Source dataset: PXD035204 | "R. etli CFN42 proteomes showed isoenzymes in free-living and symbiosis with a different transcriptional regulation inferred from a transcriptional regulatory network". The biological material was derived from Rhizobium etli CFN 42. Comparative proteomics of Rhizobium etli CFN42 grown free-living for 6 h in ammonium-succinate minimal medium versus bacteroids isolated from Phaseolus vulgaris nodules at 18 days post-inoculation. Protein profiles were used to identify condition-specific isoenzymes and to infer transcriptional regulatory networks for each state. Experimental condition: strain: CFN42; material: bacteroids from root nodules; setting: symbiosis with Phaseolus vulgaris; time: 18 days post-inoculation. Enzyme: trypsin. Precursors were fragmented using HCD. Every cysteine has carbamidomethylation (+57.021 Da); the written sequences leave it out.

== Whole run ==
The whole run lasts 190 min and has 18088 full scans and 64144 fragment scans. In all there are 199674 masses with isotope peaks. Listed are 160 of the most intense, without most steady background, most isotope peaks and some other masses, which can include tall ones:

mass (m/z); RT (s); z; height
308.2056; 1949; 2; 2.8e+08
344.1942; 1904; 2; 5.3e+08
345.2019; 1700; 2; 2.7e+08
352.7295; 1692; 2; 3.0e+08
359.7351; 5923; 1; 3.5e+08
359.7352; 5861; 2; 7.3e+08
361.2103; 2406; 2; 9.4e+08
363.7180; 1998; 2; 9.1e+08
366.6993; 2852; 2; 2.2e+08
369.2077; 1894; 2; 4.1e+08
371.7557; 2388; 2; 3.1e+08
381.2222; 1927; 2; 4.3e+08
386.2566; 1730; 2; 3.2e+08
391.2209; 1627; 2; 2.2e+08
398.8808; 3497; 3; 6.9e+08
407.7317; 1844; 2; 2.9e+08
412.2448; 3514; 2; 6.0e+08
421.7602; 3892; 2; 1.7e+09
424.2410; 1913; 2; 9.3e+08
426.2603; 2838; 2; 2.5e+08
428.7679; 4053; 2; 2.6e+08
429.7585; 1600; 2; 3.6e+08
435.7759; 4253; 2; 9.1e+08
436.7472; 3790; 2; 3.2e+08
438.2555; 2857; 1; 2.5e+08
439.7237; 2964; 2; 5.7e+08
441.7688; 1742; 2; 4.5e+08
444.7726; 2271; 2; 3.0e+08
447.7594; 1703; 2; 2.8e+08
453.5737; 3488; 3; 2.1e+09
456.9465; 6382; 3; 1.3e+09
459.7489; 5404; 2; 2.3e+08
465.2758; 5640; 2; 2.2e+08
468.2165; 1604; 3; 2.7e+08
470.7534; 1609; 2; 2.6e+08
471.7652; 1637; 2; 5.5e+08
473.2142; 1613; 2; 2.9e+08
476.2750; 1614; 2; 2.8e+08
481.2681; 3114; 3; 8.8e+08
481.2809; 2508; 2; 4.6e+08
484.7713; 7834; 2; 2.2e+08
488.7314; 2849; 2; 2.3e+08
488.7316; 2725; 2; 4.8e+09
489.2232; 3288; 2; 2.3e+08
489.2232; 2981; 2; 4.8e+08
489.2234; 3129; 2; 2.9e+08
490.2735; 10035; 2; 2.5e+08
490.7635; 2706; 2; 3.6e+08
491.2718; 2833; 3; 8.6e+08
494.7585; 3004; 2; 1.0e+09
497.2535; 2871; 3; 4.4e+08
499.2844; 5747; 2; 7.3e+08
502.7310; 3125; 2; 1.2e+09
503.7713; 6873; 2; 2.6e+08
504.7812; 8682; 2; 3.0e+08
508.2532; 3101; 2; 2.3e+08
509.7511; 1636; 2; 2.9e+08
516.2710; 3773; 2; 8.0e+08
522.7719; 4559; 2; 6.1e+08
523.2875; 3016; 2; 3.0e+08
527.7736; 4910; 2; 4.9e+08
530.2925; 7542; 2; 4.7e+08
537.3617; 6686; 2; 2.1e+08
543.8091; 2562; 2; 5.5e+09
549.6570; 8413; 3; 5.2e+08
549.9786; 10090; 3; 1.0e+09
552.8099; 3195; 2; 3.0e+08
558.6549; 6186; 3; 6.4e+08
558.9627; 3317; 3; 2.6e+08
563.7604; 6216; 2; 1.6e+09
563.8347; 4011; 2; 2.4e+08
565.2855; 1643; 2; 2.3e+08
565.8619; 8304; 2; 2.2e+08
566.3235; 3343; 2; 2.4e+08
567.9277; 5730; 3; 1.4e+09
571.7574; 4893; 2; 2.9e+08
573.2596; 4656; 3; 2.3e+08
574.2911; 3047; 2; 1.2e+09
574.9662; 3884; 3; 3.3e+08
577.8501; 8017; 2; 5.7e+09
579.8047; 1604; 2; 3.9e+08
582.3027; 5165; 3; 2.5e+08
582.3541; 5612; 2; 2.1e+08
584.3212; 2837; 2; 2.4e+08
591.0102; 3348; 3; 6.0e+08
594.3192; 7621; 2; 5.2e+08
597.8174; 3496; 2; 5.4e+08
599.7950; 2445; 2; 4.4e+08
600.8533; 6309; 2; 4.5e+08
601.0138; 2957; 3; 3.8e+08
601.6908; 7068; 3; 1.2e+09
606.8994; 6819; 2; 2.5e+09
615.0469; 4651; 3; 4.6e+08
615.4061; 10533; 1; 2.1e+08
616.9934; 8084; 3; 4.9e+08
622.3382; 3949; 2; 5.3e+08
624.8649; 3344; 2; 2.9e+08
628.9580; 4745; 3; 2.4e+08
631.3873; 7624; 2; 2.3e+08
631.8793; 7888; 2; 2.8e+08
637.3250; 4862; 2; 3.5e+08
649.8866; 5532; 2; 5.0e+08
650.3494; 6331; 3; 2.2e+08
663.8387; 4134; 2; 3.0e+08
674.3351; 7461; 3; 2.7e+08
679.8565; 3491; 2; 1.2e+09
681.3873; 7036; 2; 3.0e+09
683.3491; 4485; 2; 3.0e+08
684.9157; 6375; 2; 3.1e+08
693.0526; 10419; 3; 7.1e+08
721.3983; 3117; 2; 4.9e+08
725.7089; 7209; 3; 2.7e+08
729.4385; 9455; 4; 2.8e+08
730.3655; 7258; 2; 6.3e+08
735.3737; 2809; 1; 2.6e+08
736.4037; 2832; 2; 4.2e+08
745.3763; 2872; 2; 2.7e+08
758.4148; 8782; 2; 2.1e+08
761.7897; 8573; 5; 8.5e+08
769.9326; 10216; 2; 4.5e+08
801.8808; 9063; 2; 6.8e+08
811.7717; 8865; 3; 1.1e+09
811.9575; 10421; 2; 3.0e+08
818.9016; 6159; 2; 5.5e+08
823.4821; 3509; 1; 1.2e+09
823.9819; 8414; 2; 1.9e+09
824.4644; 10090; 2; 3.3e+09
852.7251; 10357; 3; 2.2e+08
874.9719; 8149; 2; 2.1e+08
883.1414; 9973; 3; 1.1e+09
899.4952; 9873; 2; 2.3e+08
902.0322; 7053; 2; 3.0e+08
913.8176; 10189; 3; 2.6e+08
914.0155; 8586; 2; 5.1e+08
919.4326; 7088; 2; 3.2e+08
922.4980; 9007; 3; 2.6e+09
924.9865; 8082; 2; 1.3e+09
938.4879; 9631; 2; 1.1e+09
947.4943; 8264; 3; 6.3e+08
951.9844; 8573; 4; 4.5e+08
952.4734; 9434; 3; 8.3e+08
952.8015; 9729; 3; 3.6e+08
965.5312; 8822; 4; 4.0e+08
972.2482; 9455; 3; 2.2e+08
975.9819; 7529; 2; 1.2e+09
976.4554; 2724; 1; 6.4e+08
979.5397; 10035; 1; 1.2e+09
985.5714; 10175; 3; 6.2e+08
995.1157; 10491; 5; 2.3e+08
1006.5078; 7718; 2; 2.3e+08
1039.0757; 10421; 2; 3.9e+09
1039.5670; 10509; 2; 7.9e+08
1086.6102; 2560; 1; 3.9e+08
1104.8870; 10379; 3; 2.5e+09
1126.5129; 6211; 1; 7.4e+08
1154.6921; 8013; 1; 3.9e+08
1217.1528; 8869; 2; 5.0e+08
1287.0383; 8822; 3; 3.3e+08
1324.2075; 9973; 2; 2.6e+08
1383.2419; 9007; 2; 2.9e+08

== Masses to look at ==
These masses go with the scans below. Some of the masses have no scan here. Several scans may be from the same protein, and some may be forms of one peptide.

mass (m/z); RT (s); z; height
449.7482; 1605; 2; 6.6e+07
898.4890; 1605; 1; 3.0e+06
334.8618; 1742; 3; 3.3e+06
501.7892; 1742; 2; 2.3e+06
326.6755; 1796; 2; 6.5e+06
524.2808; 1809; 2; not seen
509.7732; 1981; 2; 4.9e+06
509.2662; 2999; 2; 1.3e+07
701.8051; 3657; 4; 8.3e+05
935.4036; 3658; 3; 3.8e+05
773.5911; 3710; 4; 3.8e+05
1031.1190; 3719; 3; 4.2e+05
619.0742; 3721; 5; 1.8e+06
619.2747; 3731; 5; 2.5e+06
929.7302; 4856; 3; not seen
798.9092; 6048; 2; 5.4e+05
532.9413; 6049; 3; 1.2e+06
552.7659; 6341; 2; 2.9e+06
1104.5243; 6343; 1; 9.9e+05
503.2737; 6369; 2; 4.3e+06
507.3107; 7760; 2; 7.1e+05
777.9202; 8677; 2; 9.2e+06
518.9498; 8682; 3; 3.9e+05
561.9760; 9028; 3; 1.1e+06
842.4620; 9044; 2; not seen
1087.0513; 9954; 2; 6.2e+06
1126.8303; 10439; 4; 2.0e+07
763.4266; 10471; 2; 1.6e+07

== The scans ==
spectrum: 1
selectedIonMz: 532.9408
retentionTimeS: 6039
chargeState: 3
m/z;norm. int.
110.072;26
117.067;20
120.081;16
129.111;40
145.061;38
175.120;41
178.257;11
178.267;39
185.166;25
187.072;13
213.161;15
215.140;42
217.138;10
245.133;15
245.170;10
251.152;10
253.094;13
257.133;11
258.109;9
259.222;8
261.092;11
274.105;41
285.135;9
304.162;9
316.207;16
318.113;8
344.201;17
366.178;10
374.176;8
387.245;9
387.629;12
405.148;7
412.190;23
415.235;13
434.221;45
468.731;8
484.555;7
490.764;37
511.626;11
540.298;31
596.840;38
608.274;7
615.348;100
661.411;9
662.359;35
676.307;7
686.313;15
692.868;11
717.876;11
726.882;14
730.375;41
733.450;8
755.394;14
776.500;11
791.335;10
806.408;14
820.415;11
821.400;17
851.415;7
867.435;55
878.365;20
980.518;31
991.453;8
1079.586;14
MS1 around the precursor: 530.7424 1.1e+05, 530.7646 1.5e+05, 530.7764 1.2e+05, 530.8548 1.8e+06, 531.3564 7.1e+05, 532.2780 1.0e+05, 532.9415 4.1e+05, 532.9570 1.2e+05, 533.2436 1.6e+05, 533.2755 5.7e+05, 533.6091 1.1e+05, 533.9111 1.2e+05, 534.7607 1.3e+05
What each peak is: 175.120 = y1 | 304.162 = y2 | 615.348 = y5 | 980.518 = y8 | 490.764 = y8^2 | 1079.586 = y9 | 540.298 = y9^2 | 596.840 = y10^2 | 662.359 = y11^2 | 726.882 = y12^2 | 755.394 = y13^2 | 145.061 = b2 | 274.105 = b3 | 405.148 = b4 | 867.435 = b8 | 434.221 = b8^2 | 717.876 = y12-H2O^2 | 117.067 = a2 | 185.166 = int(LV-CO) | 187.072 = int(GE) | 213.161 = int(LV) | 215.140 = int(TL) | 217.138 = int(ML-CO) | 245.133 = int(ML) | 251.152 = int(IH) | 253.094 = int(HD) | 261.092 = int(EM) | 318.113 = int(GEM) | 344.201 = int(MLV) | 366.178 = int(IHD) | 374.176 = int(EML) | 110.072 = imm. H
Peptide candidates:
1) SGEMLVIHDPTLER - 0.99

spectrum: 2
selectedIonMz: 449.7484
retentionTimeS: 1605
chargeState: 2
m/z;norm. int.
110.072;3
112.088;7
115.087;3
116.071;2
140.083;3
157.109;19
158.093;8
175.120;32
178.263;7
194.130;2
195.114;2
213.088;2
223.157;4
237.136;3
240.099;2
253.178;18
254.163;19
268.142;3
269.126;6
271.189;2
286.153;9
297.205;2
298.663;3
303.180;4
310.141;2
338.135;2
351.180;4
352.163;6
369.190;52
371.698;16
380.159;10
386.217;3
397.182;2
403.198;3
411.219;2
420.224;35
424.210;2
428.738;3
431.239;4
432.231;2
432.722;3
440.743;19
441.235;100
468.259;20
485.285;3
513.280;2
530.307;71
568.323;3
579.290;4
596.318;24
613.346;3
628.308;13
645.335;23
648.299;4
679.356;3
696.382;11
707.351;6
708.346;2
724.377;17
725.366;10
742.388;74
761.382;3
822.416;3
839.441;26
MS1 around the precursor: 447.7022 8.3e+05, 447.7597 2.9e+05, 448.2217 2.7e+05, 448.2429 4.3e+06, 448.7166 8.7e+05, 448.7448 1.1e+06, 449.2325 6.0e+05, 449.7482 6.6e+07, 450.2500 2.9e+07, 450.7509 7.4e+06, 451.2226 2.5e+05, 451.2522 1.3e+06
What each peak is: 175.120 = y1 | 303.180 = y2 | 431.239 = y3 | 530.307 = y4 | 645.335 = y5 | 742.388 = y6 | 371.698 = y6^2 | 254.163 = b2 | 369.190 = b3 | 468.259 = b4 | 596.318 = b5 | 298.663 = b5^2 | 724.377 = b6 | 157.109 = y1-H2O | 158.093 = y1-NH3 | 286.153 = y2-NH3 | 513.280 = y4-NH3 | 628.308 = y5-NH3 | 725.366 = y6-NH3 | 237.136 = b2-NH3 | 351.180 = b3-H2O | 352.163 = b3-NH3 | 579.290 = b5-NH3 | 707.351 = b6-NH3 | 568.323 = a5 | 696.382 = a6 | 440.743 = prec-H2O^2 | 441.235 = prec-NH3^2 | 213.088 = int(PD) | 112.088 = imm. R-NH3
Peptide candidates:
1) RPDVQQR - 0.99

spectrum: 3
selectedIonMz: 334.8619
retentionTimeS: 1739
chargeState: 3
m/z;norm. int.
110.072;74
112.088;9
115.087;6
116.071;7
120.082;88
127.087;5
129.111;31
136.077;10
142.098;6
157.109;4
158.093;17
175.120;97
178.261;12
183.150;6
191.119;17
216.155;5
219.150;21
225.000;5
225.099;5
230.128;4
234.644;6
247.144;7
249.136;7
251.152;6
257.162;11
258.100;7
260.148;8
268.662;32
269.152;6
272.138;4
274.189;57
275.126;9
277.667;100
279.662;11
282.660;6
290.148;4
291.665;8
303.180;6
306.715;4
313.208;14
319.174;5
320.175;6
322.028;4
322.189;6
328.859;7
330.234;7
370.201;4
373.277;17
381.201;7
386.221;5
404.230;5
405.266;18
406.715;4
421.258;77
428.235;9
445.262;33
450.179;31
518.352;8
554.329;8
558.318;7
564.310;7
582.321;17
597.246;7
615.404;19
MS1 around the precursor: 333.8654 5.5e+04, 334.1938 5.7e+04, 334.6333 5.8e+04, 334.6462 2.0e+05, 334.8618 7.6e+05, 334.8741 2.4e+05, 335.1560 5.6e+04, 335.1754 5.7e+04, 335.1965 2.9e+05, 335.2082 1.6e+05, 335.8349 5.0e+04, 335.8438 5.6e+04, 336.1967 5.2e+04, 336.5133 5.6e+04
What each peak is: 175.120 = y1 | 445.262 = y4 | 582.321 = y5 | 291.665 = y5^2 | 320.175 = y6^2 | 251.152 = b2 | 421.258 = b4 | 558.318 = b5 | 279.662 = b5^2 | 386.221 = b7^2 | 157.109 = y1-H2O | 158.093 = y1-NH3 | 272.138 = y3-NH3 | 428.235 = y4-NH3 | 328.859 = prec-H2O^3 | 110.072 = imm. H | 112.088 = imm. R-NH3
Peptide candidates:
1) HIIGHRGGR - 0.95

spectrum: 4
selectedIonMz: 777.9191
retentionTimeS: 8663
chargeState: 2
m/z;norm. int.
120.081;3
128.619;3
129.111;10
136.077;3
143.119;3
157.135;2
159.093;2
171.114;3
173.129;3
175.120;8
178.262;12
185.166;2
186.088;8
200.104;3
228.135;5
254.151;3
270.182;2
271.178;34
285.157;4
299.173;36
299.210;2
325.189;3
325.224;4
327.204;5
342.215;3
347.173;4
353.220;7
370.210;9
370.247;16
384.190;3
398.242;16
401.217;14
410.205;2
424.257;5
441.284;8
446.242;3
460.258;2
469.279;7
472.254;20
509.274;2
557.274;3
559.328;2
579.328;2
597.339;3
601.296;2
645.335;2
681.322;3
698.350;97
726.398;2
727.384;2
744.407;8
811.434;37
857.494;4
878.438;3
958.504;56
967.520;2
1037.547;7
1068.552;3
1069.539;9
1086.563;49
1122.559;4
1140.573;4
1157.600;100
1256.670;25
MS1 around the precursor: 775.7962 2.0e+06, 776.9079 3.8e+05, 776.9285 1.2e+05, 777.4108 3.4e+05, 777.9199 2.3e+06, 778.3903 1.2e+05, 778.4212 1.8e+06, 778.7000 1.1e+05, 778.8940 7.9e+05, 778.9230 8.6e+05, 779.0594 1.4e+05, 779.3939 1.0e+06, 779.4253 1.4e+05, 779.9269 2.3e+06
What each peak is: 175.120 = y1 | 401.217 = y3 | 472.254 = y4 | 601.296 = y5 | 698.350 = y6 | 811.434 = y7 | 958.504 = y8 | 1086.563 = y9 | 1157.600 = y10 | 1256.670 = y11 | 186.088 = b3 | 299.173 = b4 | 398.242 = b5 | 469.279 = b6 | 597.339 = b7 | 744.407 = b8 | 857.494 = b9 | 384.190 = y3-NH3 | 681.322 = y6-NH3 | 1068.552 = y9-H2O | 1069.539 = y9-NH3 | 1140.573 = y10-NH3 | 579.328 = b7-H2O | 726.398 = b8-H2O | 727.384 = b8-NH3 | 271.178 = a4 | 370.247 = a5 | 441.284 = a6 | 143.119 = int(GL-CO) | 171.114 = int(GL) | 200.104 = int(AQ) | 228.135 = int(GGL) | 270.182 = int(GLV) | 327.204 = int(GGLV) | 347.173 = int(AQF) | 446.242 = int(VAQF) | 460.258 = int(AQFL) | 120.081 = imm. F
Peptide candidates:
1) AGGLVAQFLPEAPER - 0.99

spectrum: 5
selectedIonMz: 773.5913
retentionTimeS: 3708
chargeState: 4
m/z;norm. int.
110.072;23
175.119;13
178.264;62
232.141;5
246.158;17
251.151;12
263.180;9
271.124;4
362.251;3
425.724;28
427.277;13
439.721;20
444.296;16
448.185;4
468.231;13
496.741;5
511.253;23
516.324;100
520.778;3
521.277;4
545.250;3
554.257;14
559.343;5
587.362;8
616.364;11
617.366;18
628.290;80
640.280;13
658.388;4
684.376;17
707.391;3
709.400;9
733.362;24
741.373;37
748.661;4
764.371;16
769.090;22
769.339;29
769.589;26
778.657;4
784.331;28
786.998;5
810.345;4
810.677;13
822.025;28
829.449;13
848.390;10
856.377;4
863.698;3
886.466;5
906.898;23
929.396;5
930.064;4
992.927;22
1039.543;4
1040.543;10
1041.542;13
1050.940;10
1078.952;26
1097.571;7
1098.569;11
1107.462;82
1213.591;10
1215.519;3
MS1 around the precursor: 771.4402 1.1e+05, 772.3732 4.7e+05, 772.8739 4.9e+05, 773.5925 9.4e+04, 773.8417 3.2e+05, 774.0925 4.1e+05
What each peak is: 175.119 = y1 | 246.158 = y2 | 733.362 = y6 | 848.390 = y7 | 856.377 = y15^2 | 906.898 = y16^2 | 992.927 = y18^2 | 1078.952 = y20^2 | 1107.462 = y21^2 | 784.331 = y22^3 | 822.025 = y23^3 | 628.290 = b5 | 741.373 = b6 | 439.721 = b7^2 | 468.231 = b8^2 | 496.741 = b9^2 | 554.257 = b10^2 | 640.280 = b12^2 | 748.661 = b21^3 | 786.998 = b22^3 | 1215.519 = b23^2 | 810.677 = b23^3 | 271.124 = b2-NH3 | 545.250 = b10-H2O^2 | 769.090 = prec-H2O^4 | 769.339 = prec-NH3^4 | 251.151 = int(LH) | 110.072 = imm. H | 769.589 = prec-NH3^4+i
Peptide candidates:
1) MRQPDLHGGDGDTGDRPHGEDDAWTEAR - 0.90

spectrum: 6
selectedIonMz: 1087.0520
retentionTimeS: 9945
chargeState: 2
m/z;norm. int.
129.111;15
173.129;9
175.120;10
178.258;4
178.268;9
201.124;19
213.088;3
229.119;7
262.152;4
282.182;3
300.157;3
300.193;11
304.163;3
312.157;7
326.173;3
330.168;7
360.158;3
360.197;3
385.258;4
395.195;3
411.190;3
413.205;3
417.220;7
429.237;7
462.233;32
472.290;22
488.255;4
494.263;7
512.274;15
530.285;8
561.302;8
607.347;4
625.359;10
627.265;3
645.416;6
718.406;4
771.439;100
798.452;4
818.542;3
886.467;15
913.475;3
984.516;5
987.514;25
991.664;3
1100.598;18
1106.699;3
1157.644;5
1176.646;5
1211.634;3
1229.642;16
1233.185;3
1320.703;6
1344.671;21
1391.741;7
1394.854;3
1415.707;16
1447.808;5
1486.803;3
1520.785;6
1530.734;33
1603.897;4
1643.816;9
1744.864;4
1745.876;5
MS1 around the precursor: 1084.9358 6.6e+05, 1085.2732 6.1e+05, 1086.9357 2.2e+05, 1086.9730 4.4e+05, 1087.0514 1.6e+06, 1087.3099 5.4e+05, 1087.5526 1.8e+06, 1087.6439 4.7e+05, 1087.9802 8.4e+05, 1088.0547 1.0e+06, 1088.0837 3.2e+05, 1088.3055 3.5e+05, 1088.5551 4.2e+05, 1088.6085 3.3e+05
What each peak is: 175.120 = y1 | 304.163 = y2 | 462.233 = y4 | 561.302 = y5 | 771.439 = y7 | 886.467 = y8 | 987.514 = y9 | 1100.598 = y10 | 1229.642 = y11 | 1344.671 = y12 | 1415.707 = y13 | 1530.734 = y14 | 1643.816 = y15 | 1744.864 = y16 | 201.124 = b2 | 300.193 = b3 | 429.237 = b4 | 530.285 = b5 | 1211.634 = y11-H2O | 282.182 = b3-H2O | 512.274 = b5-H2O | 625.359 = b6-H2O | 173.129 = a2 | 213.088 = int(DP) | 229.119 = int(VE) | 300.157 = int(IDA) | 312.157 = int(VET-H2O) | 326.173 = int(DPL) | 330.168 = int(VET) | 1745.876 = y16+i
Peptide candidates:
1) SLVETIDADELTDPLVGTER - 0.99

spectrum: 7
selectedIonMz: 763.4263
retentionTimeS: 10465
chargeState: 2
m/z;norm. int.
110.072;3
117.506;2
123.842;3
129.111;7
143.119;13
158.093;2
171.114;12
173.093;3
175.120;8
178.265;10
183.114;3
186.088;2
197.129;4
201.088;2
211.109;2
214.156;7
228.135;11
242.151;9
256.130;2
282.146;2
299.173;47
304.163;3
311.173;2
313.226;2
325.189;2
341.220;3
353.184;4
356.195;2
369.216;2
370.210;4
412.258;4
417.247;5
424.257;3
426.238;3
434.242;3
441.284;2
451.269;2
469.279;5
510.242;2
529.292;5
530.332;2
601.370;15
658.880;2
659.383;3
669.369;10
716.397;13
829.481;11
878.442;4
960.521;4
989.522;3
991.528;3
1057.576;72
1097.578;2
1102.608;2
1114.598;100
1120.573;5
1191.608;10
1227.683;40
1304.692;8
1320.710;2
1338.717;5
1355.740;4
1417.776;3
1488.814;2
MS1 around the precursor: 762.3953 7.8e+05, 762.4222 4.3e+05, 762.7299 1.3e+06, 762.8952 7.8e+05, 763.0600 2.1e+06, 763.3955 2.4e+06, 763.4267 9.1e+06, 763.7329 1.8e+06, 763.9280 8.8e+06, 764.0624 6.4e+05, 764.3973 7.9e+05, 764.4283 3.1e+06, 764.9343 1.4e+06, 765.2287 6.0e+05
What each peak is: 175.120 = y1 | 304.163 = y2 | 417.247 = y3 | 530.332 = y4 | 601.370 = y5 | 716.397 = y6 | 829.481 = y7 | 960.521 = y8 | 1057.576 = y9 | 529.292 = y9^2 | 1114.598 = y10 | 1227.683 = y11 | 1355.740 = y12 | 171.114 = b2 | 299.173 = b3 | 412.258 = b4 | 469.279 = b5 | 158.093 = y1-NH3 | 1097.578 = y10-NH3 | 1338.717 = y12-NH3 | 669.369 = y12-H2O^2 | 282.146 = b3-NH3 | 451.269 = b5-H2O | 143.119 = a2 | 441.284 = a5 | 214.156 = int(QL-CO) | 228.135 = int(VQ) | 242.151 = int(QL) | 341.220 = int(VQL)
Peptide candidates:
1) AVQLGPMLDAILER - 0.99

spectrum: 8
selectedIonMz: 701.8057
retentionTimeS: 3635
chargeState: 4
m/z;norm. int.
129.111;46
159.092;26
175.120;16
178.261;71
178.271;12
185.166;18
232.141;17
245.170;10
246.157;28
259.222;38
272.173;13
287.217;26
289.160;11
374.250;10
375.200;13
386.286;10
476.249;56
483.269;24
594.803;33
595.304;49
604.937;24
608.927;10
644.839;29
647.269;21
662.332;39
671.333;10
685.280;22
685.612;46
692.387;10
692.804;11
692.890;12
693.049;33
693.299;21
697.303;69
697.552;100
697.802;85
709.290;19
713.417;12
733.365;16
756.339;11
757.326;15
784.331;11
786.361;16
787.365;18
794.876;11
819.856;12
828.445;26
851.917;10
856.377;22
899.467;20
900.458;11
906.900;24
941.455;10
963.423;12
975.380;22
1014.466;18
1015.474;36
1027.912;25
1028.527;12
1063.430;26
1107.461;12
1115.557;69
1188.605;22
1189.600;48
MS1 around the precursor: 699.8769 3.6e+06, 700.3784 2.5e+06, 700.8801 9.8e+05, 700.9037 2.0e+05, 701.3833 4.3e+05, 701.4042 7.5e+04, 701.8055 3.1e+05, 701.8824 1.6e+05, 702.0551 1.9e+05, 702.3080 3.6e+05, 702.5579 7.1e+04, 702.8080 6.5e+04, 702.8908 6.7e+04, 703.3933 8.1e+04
Compared with scan 5, this peptide measures about 287.14 Da lighter. Shared peaks include that scan's y1, y2, y6, y15^2, y16^2, y21^2 and y22^3.
What each peak is: 175.120 = y1 | 246.157 = y2 | 375.200 = y3 | 476.249 = y4 | 662.332 = y5 | 733.365 = y6 | 963.423 = y8 | 856.377 = y15^2 | 906.900 = y16^2 | 604.937 = y16^3 | 1107.461 = y21^2 | 784.331 = y22^3 | 975.380 = b10-NH3 | 819.856 = b16-NH3^2 | 1027.912 = b20-NH3^2 | 1063.430 = b21-NH3^2 | 697.303 = prec-H2O^4 | 697.552 = prec-NH3^4 | 159.092 = imm. W | 697.802 = prec-NH3^4+i
Peptide candidates:
1) QPDLHGGDGDTGDRPHGEDDAWTEAR - 0.90

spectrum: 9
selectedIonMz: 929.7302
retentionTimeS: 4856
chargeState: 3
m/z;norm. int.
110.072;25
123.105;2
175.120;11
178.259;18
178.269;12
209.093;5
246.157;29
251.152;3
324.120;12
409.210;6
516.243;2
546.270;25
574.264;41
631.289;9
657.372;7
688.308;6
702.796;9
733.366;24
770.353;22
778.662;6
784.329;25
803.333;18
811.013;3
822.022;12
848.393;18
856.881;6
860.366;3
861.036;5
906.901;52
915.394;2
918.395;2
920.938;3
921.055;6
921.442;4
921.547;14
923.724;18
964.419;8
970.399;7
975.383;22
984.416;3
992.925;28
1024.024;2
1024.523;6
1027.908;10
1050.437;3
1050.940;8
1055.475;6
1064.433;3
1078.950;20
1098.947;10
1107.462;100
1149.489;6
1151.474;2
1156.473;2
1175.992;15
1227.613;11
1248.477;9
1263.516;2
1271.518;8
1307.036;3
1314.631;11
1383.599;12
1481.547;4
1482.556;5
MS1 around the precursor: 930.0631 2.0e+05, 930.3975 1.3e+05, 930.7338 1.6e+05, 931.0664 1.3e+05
Relative to scan 8, the neutral mass is about 17.02 Da lighter. Shared peaks include that scan's y1, y2, y6, y16^2 and y21^2.
What each peak is: 175.120 = y1 | 246.157 = y2 | 733.366 = y6 | 848.393 = y7 | 1149.489 = y10 | 1383.599 = y12 | 770.353 = y13^2 | 906.901 = y16^2 | 964.419 = y17^2 | 992.925 = y18^2 | 1050.437 = y19^2 | 1078.950 = y20^2 | 1107.462 = y21^2 | 1175.992 = y22^2 | 822.022 = y23^3 | 860.366 = y24^3 | 209.093 = b2 | 324.120 = b3 | 574.264 = b5 | 631.289 = b6 | 688.308 = b7 | 803.333 = b8 | 975.383 = b10 | 1248.477 = b13 | 702.796 = b14^2 | 970.399 = b19^2 | 1027.908 = b20^2 | 1156.473 = b22^2 | 1271.518 = b24^2 | 1307.036 = b25^2 | 984.416 = y18-NH3^2 | 1098.947 = y21-NH3^2 | 546.270 = a5 | 923.724 = prec-H2O^3 | 251.152 = int(LH) | 110.072 = imm. H
Peptide candidates:
1) (-17.03)-QPDLHGGDGDTGDRPHGEDDAWTEAR - 0.99

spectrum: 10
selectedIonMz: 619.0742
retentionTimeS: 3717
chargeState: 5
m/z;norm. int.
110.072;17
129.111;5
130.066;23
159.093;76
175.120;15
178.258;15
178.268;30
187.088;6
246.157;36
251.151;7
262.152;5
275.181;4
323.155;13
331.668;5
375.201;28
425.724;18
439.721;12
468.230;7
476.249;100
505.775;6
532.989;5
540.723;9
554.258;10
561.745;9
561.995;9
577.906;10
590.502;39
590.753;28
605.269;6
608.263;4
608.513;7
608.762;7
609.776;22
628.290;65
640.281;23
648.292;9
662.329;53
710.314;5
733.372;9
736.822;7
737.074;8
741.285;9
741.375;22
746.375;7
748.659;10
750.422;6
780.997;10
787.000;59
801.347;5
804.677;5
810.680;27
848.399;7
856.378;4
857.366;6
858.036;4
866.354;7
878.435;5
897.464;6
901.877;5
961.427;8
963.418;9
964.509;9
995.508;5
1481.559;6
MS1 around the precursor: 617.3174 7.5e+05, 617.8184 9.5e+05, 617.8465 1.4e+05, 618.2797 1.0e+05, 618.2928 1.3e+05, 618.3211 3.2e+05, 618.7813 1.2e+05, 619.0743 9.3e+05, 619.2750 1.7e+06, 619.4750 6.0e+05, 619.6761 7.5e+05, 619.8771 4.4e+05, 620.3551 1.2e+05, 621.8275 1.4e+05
The same neutral mass as scan 5, in a different charge state and at about the same time. Shared peaks include scan 5's b21^3, b22^3, b23^3, y1, y2, y6, y7 and y15^2.
What each peak is: 175.120 = y1 | 246.157 = y2 | 375.201 = y3 | 476.249 = y4 | 662.329 = y5 | 331.668 = y5^2 | 733.372 = y6 | 848.399 = y7 | 963.418 = y8 | 856.378 = y15^2 | 628.290 = b5 | 741.375 = b6 | 878.435 = b7 | 439.721 = b7^2 | 468.230 = b8^2 | 554.258 = b10^2 | 640.281 = b12^2 | 648.292 = b18^3 | 710.314 = b20^3 | 748.659 = b21^3 | 787.000 = b22^3 | 810.680 = b23^3 | 323.155 = y5-NH3^2 | 251.151 = int(LH) | 110.072 = imm. H | 159.093 = imm. W
Peptide candidates:
1) MRQPDLHGGDGDTGDRPHGEDDAWTEAR - 0.99

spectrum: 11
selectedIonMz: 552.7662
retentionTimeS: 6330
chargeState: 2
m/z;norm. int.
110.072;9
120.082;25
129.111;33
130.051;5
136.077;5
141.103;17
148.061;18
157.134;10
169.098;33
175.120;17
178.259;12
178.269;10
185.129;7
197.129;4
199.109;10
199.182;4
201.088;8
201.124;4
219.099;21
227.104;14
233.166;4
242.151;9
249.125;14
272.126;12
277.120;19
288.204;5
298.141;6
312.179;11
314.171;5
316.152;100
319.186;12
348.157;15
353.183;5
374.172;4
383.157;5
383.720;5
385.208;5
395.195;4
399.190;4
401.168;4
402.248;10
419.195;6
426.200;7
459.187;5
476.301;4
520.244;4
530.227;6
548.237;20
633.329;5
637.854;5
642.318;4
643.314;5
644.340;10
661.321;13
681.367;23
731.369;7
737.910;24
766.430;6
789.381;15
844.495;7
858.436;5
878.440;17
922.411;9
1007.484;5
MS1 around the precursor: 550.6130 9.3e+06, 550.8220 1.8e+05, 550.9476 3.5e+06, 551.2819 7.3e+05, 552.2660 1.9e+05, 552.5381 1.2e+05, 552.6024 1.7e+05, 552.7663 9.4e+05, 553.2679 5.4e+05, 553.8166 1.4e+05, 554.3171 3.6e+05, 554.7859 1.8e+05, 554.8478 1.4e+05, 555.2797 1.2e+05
What each peak is: 148.061 = y1 | 219.099 = y2 | 316.152 = y3 | 277.120 = b2 | 348.157 = b3 | 419.195 = b4 | 548.237 = b5 | 661.321 = b6 | 789.381 = b7 | 130.051 = y1-H2O | 201.088 = y2-H2O | 298.141 = y3-H2O | 426.200 = y4-H2O | 530.227 = b5-H2O | 643.314 = b6-H2O | 249.125 = a2 | 520.244 = a5 | 633.329 = a6 | 141.103 = int(PA-CO) | 169.098 = int(PA) | 242.151 = int(LQ) | 272.126 = int(EAA) | 314.171 = int(AEL) | 385.208 = int(AAEL) | 401.168 = int(EAAE) | 120.082 = imm. F
Peptide candidates:
1) FEAAELQPAE - 0.99

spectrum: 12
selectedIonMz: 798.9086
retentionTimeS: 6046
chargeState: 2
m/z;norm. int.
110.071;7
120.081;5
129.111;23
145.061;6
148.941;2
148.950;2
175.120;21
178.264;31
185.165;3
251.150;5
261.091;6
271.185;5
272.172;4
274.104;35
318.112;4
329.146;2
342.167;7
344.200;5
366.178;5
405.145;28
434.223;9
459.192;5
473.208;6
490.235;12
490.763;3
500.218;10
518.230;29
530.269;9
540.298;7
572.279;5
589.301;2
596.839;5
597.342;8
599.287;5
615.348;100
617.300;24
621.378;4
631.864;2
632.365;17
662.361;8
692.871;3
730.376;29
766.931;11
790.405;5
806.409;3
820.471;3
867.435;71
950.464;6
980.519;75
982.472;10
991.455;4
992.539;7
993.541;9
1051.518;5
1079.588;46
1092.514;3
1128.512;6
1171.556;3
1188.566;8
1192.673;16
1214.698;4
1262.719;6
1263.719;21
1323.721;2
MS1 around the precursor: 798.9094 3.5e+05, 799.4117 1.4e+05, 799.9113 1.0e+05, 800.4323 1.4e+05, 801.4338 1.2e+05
The same neutral mass as scan 1, at another charge and at about the same time. Recurring here: scan 1's y1, y5, y8, y8^2, y9, y9^2, y10^2 and y11^2.
What each peak is: 175.120 = y1 | 615.348 = y5 | 980.519 = y8 | 490.763 = y8^2 | 1079.588 = y9 | 540.298 = y9^2 | 1192.673 = y10 | 596.839 = y10^2 | 1323.721 = y11 | 662.361 = y11^2 | 145.061 = b2 | 274.104 = b3 | 405.145 = b4 | 518.230 = b5 | 617.300 = b6 | 730.376 = b7 | 867.435 = b8 | 434.223 = b8^2 | 982.472 = b9 | 597.342 = y5-H2O | 500.218 = b5-H2O | 599.287 = b6-H2O | 490.235 = a5 | 589.301 = a6 | 251.150 = int(IH) | 261.091 = int(EM) | 318.112 = int(GEM) | 344.200 = int(MLV) | 366.178 = int(IHD) | 110.071 = imm. H
Peptide candidates:
1) SGEMLVIHDPTLER - 0.99

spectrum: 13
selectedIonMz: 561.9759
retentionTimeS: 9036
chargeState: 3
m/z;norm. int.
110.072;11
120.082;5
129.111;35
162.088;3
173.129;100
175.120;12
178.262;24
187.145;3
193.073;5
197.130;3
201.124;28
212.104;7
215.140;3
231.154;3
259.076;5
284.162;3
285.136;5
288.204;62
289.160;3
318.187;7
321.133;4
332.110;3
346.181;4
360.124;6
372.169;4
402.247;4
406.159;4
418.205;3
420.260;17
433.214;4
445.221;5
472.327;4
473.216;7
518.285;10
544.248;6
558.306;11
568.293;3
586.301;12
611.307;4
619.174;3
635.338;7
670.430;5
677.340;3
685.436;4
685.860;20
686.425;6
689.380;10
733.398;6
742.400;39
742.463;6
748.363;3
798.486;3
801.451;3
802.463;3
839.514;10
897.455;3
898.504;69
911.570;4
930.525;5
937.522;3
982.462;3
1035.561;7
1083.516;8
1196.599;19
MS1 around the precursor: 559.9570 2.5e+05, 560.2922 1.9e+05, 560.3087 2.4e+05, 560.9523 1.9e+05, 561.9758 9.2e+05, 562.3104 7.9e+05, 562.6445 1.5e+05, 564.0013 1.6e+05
What each peak is: 175.120 = y1 | 288.204 = y2 | 686.425 = y6 | 801.451 = y7 | 898.504 = y8 | 1035.561 = y9 | 518.285 = y9^2 | 635.338 = y11^2 | 685.860 = y12^2 | 742.400 = y13^2 | 201.124 = b2 | 733.398 = y13-H2O^2 | 173.129 = a2 | 187.145 = int(LT-CO) | 197.130 = int(LT-H2O) | 215.140 = int(LT) | 285.136 = int(FH) | 372.169 = int(SFH) | 473.216 = int(TSFH) | 611.307 = int(PDVLAD) | 110.072 = imm. H | 120.082 = imm. F
Peptide candidates:
1) SILTSFHPDVLADIR - 0.99

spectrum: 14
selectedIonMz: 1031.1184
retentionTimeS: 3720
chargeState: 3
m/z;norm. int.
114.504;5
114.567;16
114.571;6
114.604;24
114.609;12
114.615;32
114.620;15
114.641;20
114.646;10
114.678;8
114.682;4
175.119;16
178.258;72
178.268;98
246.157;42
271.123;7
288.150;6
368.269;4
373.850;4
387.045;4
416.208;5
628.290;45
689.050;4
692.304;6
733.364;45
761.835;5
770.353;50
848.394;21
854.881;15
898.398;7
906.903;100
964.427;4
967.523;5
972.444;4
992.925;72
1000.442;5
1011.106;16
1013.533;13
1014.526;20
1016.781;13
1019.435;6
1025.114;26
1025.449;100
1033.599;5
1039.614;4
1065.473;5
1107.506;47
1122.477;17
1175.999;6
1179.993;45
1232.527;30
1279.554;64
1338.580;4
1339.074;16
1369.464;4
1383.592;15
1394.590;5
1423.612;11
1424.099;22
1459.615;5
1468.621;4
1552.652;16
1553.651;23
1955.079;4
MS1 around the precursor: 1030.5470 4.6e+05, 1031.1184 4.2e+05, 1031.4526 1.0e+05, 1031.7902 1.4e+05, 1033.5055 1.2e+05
The same neutral mass as scan 10, in a different charge state and at about the same time. Recurring here: that scan's b5, y1, y2, y6 and y7.
What each peak is: 175.119 = y1 | 246.157 = y2 | 733.364 = y6 | 848.394 = y7 | 1383.592 = y12 | 692.304 = y12^2 | 770.353 = y13^2 | 906.903 = y16^2 | 964.427 = y17^2 | 992.925 = y18^2 | 1175.999 = y22^2 | 1232.527 = y23^2 | 1338.580 = y25^2 | 288.150 = b2 | 416.208 = b3 | 628.290 = b5 | 1107.506 = b10 | 1279.554 = b12 | 1552.652 = b15 | 854.881 = b16^2 | 1000.442 = b19^2 | 1122.477 = b21^2 | 1179.993 = b22^2 | 1423.612 = b26^2 | 761.835 = y13-NH3^2 | 898.398 = y16-NH3^2 | 271.123 = b2-NH3 | 1025.114 = prec-H2O^3 | 1025.449 = prec-NH3^3 | 1553.651 = b15+i
Peptide candidates:
1) MRQPDLHGGDGDTGDRPHGEDDAWTEAR - 0.99

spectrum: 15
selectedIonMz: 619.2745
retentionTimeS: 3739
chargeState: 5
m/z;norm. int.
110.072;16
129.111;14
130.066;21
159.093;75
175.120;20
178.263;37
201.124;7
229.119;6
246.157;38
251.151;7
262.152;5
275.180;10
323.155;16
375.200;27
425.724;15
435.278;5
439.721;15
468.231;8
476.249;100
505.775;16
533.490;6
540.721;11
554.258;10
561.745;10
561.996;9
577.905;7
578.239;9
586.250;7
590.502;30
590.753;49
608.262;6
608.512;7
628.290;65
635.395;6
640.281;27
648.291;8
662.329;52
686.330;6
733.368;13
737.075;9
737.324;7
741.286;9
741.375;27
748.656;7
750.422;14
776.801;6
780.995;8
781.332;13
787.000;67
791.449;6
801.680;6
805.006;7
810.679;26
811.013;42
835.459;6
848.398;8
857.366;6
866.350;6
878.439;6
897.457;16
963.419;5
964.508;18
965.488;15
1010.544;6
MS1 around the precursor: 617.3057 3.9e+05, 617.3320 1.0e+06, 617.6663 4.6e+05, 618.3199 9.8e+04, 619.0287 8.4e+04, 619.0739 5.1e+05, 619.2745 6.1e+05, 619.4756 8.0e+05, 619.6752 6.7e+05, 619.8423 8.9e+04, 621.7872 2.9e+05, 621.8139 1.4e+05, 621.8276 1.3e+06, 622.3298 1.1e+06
What each peak is: 175.120 = y1 | 246.157 = y2 | 375.200 = y3 | 476.249 = y4 | 662.329 = y5 | 733.368 = y6 | 848.398 = y7 | 963.419 = y8 | 628.290 = b5 | 741.375 = b6 | 878.439 = b7 | 439.721 = b7^2 | 468.231 = b8^2 | 554.258 = b10^2 | 640.281 = b12^2 | 648.291 = b18^3 | 748.656 = b21^3 | 787.000 = b22^3 | 810.679 = b23^3 | 323.155 = y5-NH3^2 | 201.124 = int(DL-CO) | 229.119 = int(DL) | 251.151 = int(LH) | 110.072 = imm. H | 159.093 = imm. W | 811.013 = b23^3+i
Peptide candidates:
1) MRQPDLHGGDGDTGDRPHGEDDAWTEAR picked at isotope +1 - 0.99

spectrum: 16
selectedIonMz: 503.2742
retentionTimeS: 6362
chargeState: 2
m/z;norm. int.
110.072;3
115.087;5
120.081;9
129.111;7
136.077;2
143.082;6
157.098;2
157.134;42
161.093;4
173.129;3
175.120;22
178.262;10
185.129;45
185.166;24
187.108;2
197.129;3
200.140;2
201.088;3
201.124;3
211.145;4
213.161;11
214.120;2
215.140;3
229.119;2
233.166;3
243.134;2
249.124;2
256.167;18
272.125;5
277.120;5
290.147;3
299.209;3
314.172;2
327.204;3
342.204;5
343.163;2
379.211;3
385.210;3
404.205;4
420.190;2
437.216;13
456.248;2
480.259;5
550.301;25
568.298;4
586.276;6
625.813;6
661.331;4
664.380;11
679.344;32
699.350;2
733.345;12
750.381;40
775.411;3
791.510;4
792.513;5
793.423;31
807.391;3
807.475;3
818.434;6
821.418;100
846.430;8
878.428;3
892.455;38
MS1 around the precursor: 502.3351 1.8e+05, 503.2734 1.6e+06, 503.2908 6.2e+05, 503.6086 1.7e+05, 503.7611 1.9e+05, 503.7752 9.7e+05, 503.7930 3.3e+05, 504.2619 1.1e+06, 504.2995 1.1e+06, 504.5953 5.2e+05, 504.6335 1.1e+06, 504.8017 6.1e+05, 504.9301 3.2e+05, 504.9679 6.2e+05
What each peak is: 175.120 = y1 | 290.147 = y2 | 437.216 = y3 | 550.301 = y4 | 679.344 = y5 | 750.381 = y6 | 821.418 = y7 | 892.455 = y8 | 185.129 = b2 | 256.167 = b3 | 327.204 = b4 | 456.248 = b5 | 420.190 = y3-NH3 | 661.331 = y5-H2O | 157.134 = a2 | 299.209 = a4 | 115.087 = int(AA-CO) | 143.082 = int(AA) | 201.088 = int(AE) | 214.120 = int(AAA) | 215.140 = int(EL-CO) | 243.134 = int(EL) | 272.125 = int(AAE) | 314.172 = int(AEL) | 343.163 = int(AAAE) | 385.210 = int(AAEL) | 120.081 = imm. F
Peptide candidates:
1) LAAAELFDR - 0.99

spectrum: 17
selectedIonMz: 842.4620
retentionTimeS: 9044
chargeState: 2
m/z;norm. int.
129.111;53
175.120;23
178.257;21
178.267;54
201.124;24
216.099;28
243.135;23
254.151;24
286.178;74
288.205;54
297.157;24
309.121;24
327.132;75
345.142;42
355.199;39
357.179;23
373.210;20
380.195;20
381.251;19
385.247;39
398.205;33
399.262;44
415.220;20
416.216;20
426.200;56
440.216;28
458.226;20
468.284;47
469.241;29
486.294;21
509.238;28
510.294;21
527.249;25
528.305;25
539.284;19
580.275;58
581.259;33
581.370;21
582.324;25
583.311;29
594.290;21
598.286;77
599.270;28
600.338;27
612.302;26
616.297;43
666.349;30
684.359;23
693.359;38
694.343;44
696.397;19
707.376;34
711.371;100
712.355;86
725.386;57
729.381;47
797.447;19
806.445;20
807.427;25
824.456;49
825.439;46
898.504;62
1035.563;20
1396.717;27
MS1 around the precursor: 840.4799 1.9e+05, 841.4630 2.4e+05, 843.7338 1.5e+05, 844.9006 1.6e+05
The same neutral mass as scan 13, at another charge and at about the same time. Shared peaks include that scan's b2, y1, y2, y8 and y9.
What each peak is: 175.120 = y1 | 288.205 = y2 | 898.504 = y8 | 1035.563 = y9 | 201.124 = b2 | 1396.717 = b13 | 583.311 = y10-NH3^2
Peptide candidates:
1) SILTSFHPDVLADIR - 0.90

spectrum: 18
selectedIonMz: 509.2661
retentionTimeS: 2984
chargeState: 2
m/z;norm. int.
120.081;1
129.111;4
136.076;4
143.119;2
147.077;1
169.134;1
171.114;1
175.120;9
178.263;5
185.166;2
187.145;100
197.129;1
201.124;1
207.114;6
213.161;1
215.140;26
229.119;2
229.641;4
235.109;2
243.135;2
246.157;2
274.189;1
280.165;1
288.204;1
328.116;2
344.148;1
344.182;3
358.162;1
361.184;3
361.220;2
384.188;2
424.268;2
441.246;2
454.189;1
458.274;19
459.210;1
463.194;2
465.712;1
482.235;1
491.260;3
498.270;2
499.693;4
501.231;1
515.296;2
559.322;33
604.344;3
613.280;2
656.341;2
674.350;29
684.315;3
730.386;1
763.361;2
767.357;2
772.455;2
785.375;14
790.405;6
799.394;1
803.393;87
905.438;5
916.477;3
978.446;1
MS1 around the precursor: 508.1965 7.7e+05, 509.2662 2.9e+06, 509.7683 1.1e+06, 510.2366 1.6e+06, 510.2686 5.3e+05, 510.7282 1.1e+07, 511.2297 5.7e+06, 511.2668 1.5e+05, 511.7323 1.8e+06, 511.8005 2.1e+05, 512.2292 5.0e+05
What each peak is: 175.120 = y1 | 274.189 = y2 | 361.220 = y3 | 458.274 = y4 | 229.641 = y4^2 | 559.322 = y5 | 280.165 = y5^2 | 674.350 = y6 | 803.393 = y7 | 916.477 = y8 | 215.140 = b2 | 344.182 = b3 | 459.210 = b4 | 441.246 = y4-NH3 | 656.341 = y6-H2O | 785.375 = y7-H2O | 197.129 = b2-H2O | 187.145 = a2 | 243.135 = int(LE) | 358.162 = int(LED)
Peptide candidates:
1) TLEDTPSVR - 0.99

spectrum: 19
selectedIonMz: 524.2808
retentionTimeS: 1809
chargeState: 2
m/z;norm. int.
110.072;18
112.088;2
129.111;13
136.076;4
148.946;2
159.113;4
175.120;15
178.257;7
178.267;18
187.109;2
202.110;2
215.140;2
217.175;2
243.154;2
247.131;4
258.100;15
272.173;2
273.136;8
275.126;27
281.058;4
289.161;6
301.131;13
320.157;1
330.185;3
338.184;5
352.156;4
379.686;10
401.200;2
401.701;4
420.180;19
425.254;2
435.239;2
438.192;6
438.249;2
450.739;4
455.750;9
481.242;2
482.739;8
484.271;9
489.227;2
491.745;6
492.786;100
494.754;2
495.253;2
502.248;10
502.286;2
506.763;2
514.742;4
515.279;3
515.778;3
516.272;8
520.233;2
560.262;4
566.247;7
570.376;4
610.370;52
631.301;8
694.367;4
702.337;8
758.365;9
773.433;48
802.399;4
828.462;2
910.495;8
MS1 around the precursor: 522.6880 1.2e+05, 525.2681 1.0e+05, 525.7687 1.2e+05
What each peak is: 175.120 = y1 | 610.370 = y6 | 773.433 = y7 | 910.495 = y8 | 455.750 = y8^2 | 275.126 = b2 | 438.192 = b3 | 802.399 = b7 | 401.701 = b7^2 | 425.254 = y4-NH3 | 420.180 = b3-H2O | 247.131 = a2 | 515.279 = prec-H2O^2 | 110.072 = imm. H | 112.088 = imm. R-NH3 | 136.076 = imm. Y | 515.778 = prec-H2O^2+i
Peptide candidates:
1) HHYPAPVAR - 0.95

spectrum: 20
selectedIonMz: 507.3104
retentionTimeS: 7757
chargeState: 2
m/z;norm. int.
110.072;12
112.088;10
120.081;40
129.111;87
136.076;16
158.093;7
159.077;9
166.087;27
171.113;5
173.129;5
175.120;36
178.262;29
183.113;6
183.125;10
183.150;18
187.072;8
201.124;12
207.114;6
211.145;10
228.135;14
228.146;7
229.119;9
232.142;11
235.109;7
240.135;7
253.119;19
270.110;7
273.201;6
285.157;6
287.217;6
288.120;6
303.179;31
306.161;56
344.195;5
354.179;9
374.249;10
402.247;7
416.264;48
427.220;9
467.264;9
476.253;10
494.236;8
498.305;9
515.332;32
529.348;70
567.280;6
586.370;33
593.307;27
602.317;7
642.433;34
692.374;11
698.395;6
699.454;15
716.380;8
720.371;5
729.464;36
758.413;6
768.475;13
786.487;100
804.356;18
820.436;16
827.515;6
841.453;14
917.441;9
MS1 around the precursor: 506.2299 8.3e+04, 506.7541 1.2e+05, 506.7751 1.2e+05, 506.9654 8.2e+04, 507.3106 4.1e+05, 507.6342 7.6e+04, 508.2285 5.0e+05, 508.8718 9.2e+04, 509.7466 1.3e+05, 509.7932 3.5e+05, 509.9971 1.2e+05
What each peak is: 175.120 = y1 | 232.142 = y2 | 303.179 = y3 | 416.264 = y4 | 529.348 = y5 | 642.433 = y6 | 729.464 = y7 | 786.487 = y8 | 228.135 = b3 | 285.157 = b4 | 158.093 = y1-NH3 | 768.475 = y8-H2O | 354.179 = b5-H2O | 467.264 = b6-H2O | 498.305 = prec-H2O^2 | 112.088 = imm. R-NH3
Peptide candidates:
1) GGLGSLLLAGR - 0.99

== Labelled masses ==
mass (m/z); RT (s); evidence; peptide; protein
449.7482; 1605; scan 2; RPDVQQR; rpmD
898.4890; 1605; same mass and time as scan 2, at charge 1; RPDVQQR; rpmD
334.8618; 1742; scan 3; HIIGHRGGR; glpQ
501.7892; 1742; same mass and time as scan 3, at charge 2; HIIGHRGGR; glpQ
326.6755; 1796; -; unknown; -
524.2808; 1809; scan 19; HHYPAPVAR; hsp33
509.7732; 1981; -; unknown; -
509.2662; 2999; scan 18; TLEDTPSVR; rpmD
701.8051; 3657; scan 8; QPDLHGGDGDTGDRPHGEDDAWTEAR; hsp33
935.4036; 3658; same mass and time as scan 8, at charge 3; QPDLHGGDGDTGDRPHGEDDAWTEAR; hsp33
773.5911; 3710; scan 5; MRQPDLHGGDGDTGDRPHGEDDAWTEAR; hsp33
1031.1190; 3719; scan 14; MRQPDLHGGDGDTGDRPHGEDDAWTEAR; hsp33
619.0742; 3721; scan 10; MRQPDLHGGDGDTGDRPHGEDDAWTEAR; hsp33
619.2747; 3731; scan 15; MRQPDLHGGDGDTGDRPHGEDDAWTEAR picked at isotope +1; hsp33
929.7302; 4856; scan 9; (-17.03)-QPDLHGGDGDTGDRPHGEDDAWTEAR; hsp33
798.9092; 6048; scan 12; SGEMLVIHDPTLER; glpQ
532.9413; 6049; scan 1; SGEMLVIHDPTLER; glpQ
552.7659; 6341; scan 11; FEAAELQPAE; hsp33
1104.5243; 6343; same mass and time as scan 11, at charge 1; FEAAELQPAE; hsp33
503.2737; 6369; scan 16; LAAAELFDR; hsp33
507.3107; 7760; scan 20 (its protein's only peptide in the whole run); GGLGSLLLAGR; DNA ligase (ATP) (Q2K0P1) (rests on one peptide)
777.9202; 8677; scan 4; AGGLVAQFLPEAPER; hsp33
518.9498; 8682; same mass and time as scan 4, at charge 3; AGGLVAQFLPEAPER; hsp33
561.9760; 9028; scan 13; SILTSFHPDVLADIR; glpQ
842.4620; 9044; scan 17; SILTSFHPDVLADIR; glpQ
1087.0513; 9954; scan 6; SLVETIDADELTDPLVGTER; hsp33
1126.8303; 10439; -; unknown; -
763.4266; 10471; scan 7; AVQLGPMLDAILER; hsp33

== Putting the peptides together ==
- Scans 1, 3, 12, 13 and 17: 3 peptides of Glycerophosphoryl diester phosphodiesterase protein (glpQ, Q2K6L7). These scans cover residues 3-11, 42-55 and 134-148 of its 242 residues.
- Scans 2 and 18: 2 peptides of Large ribosomal subunit protein uL30 (rpmD, Q2K9J8). These scans cover residues 24-30 and 45-53 of its 69 residues.
- Scans 4, 5, 6, 7, 8, 9, 10, 11, 14, 15, 16 and 19: 8 peptides of 33K chaperonin (Heat shock protein 33) protein (hsp33, Q2KCU9). These scans cover residues 33-55, 175-183, 195-257 and 321-330 of its 330 residues.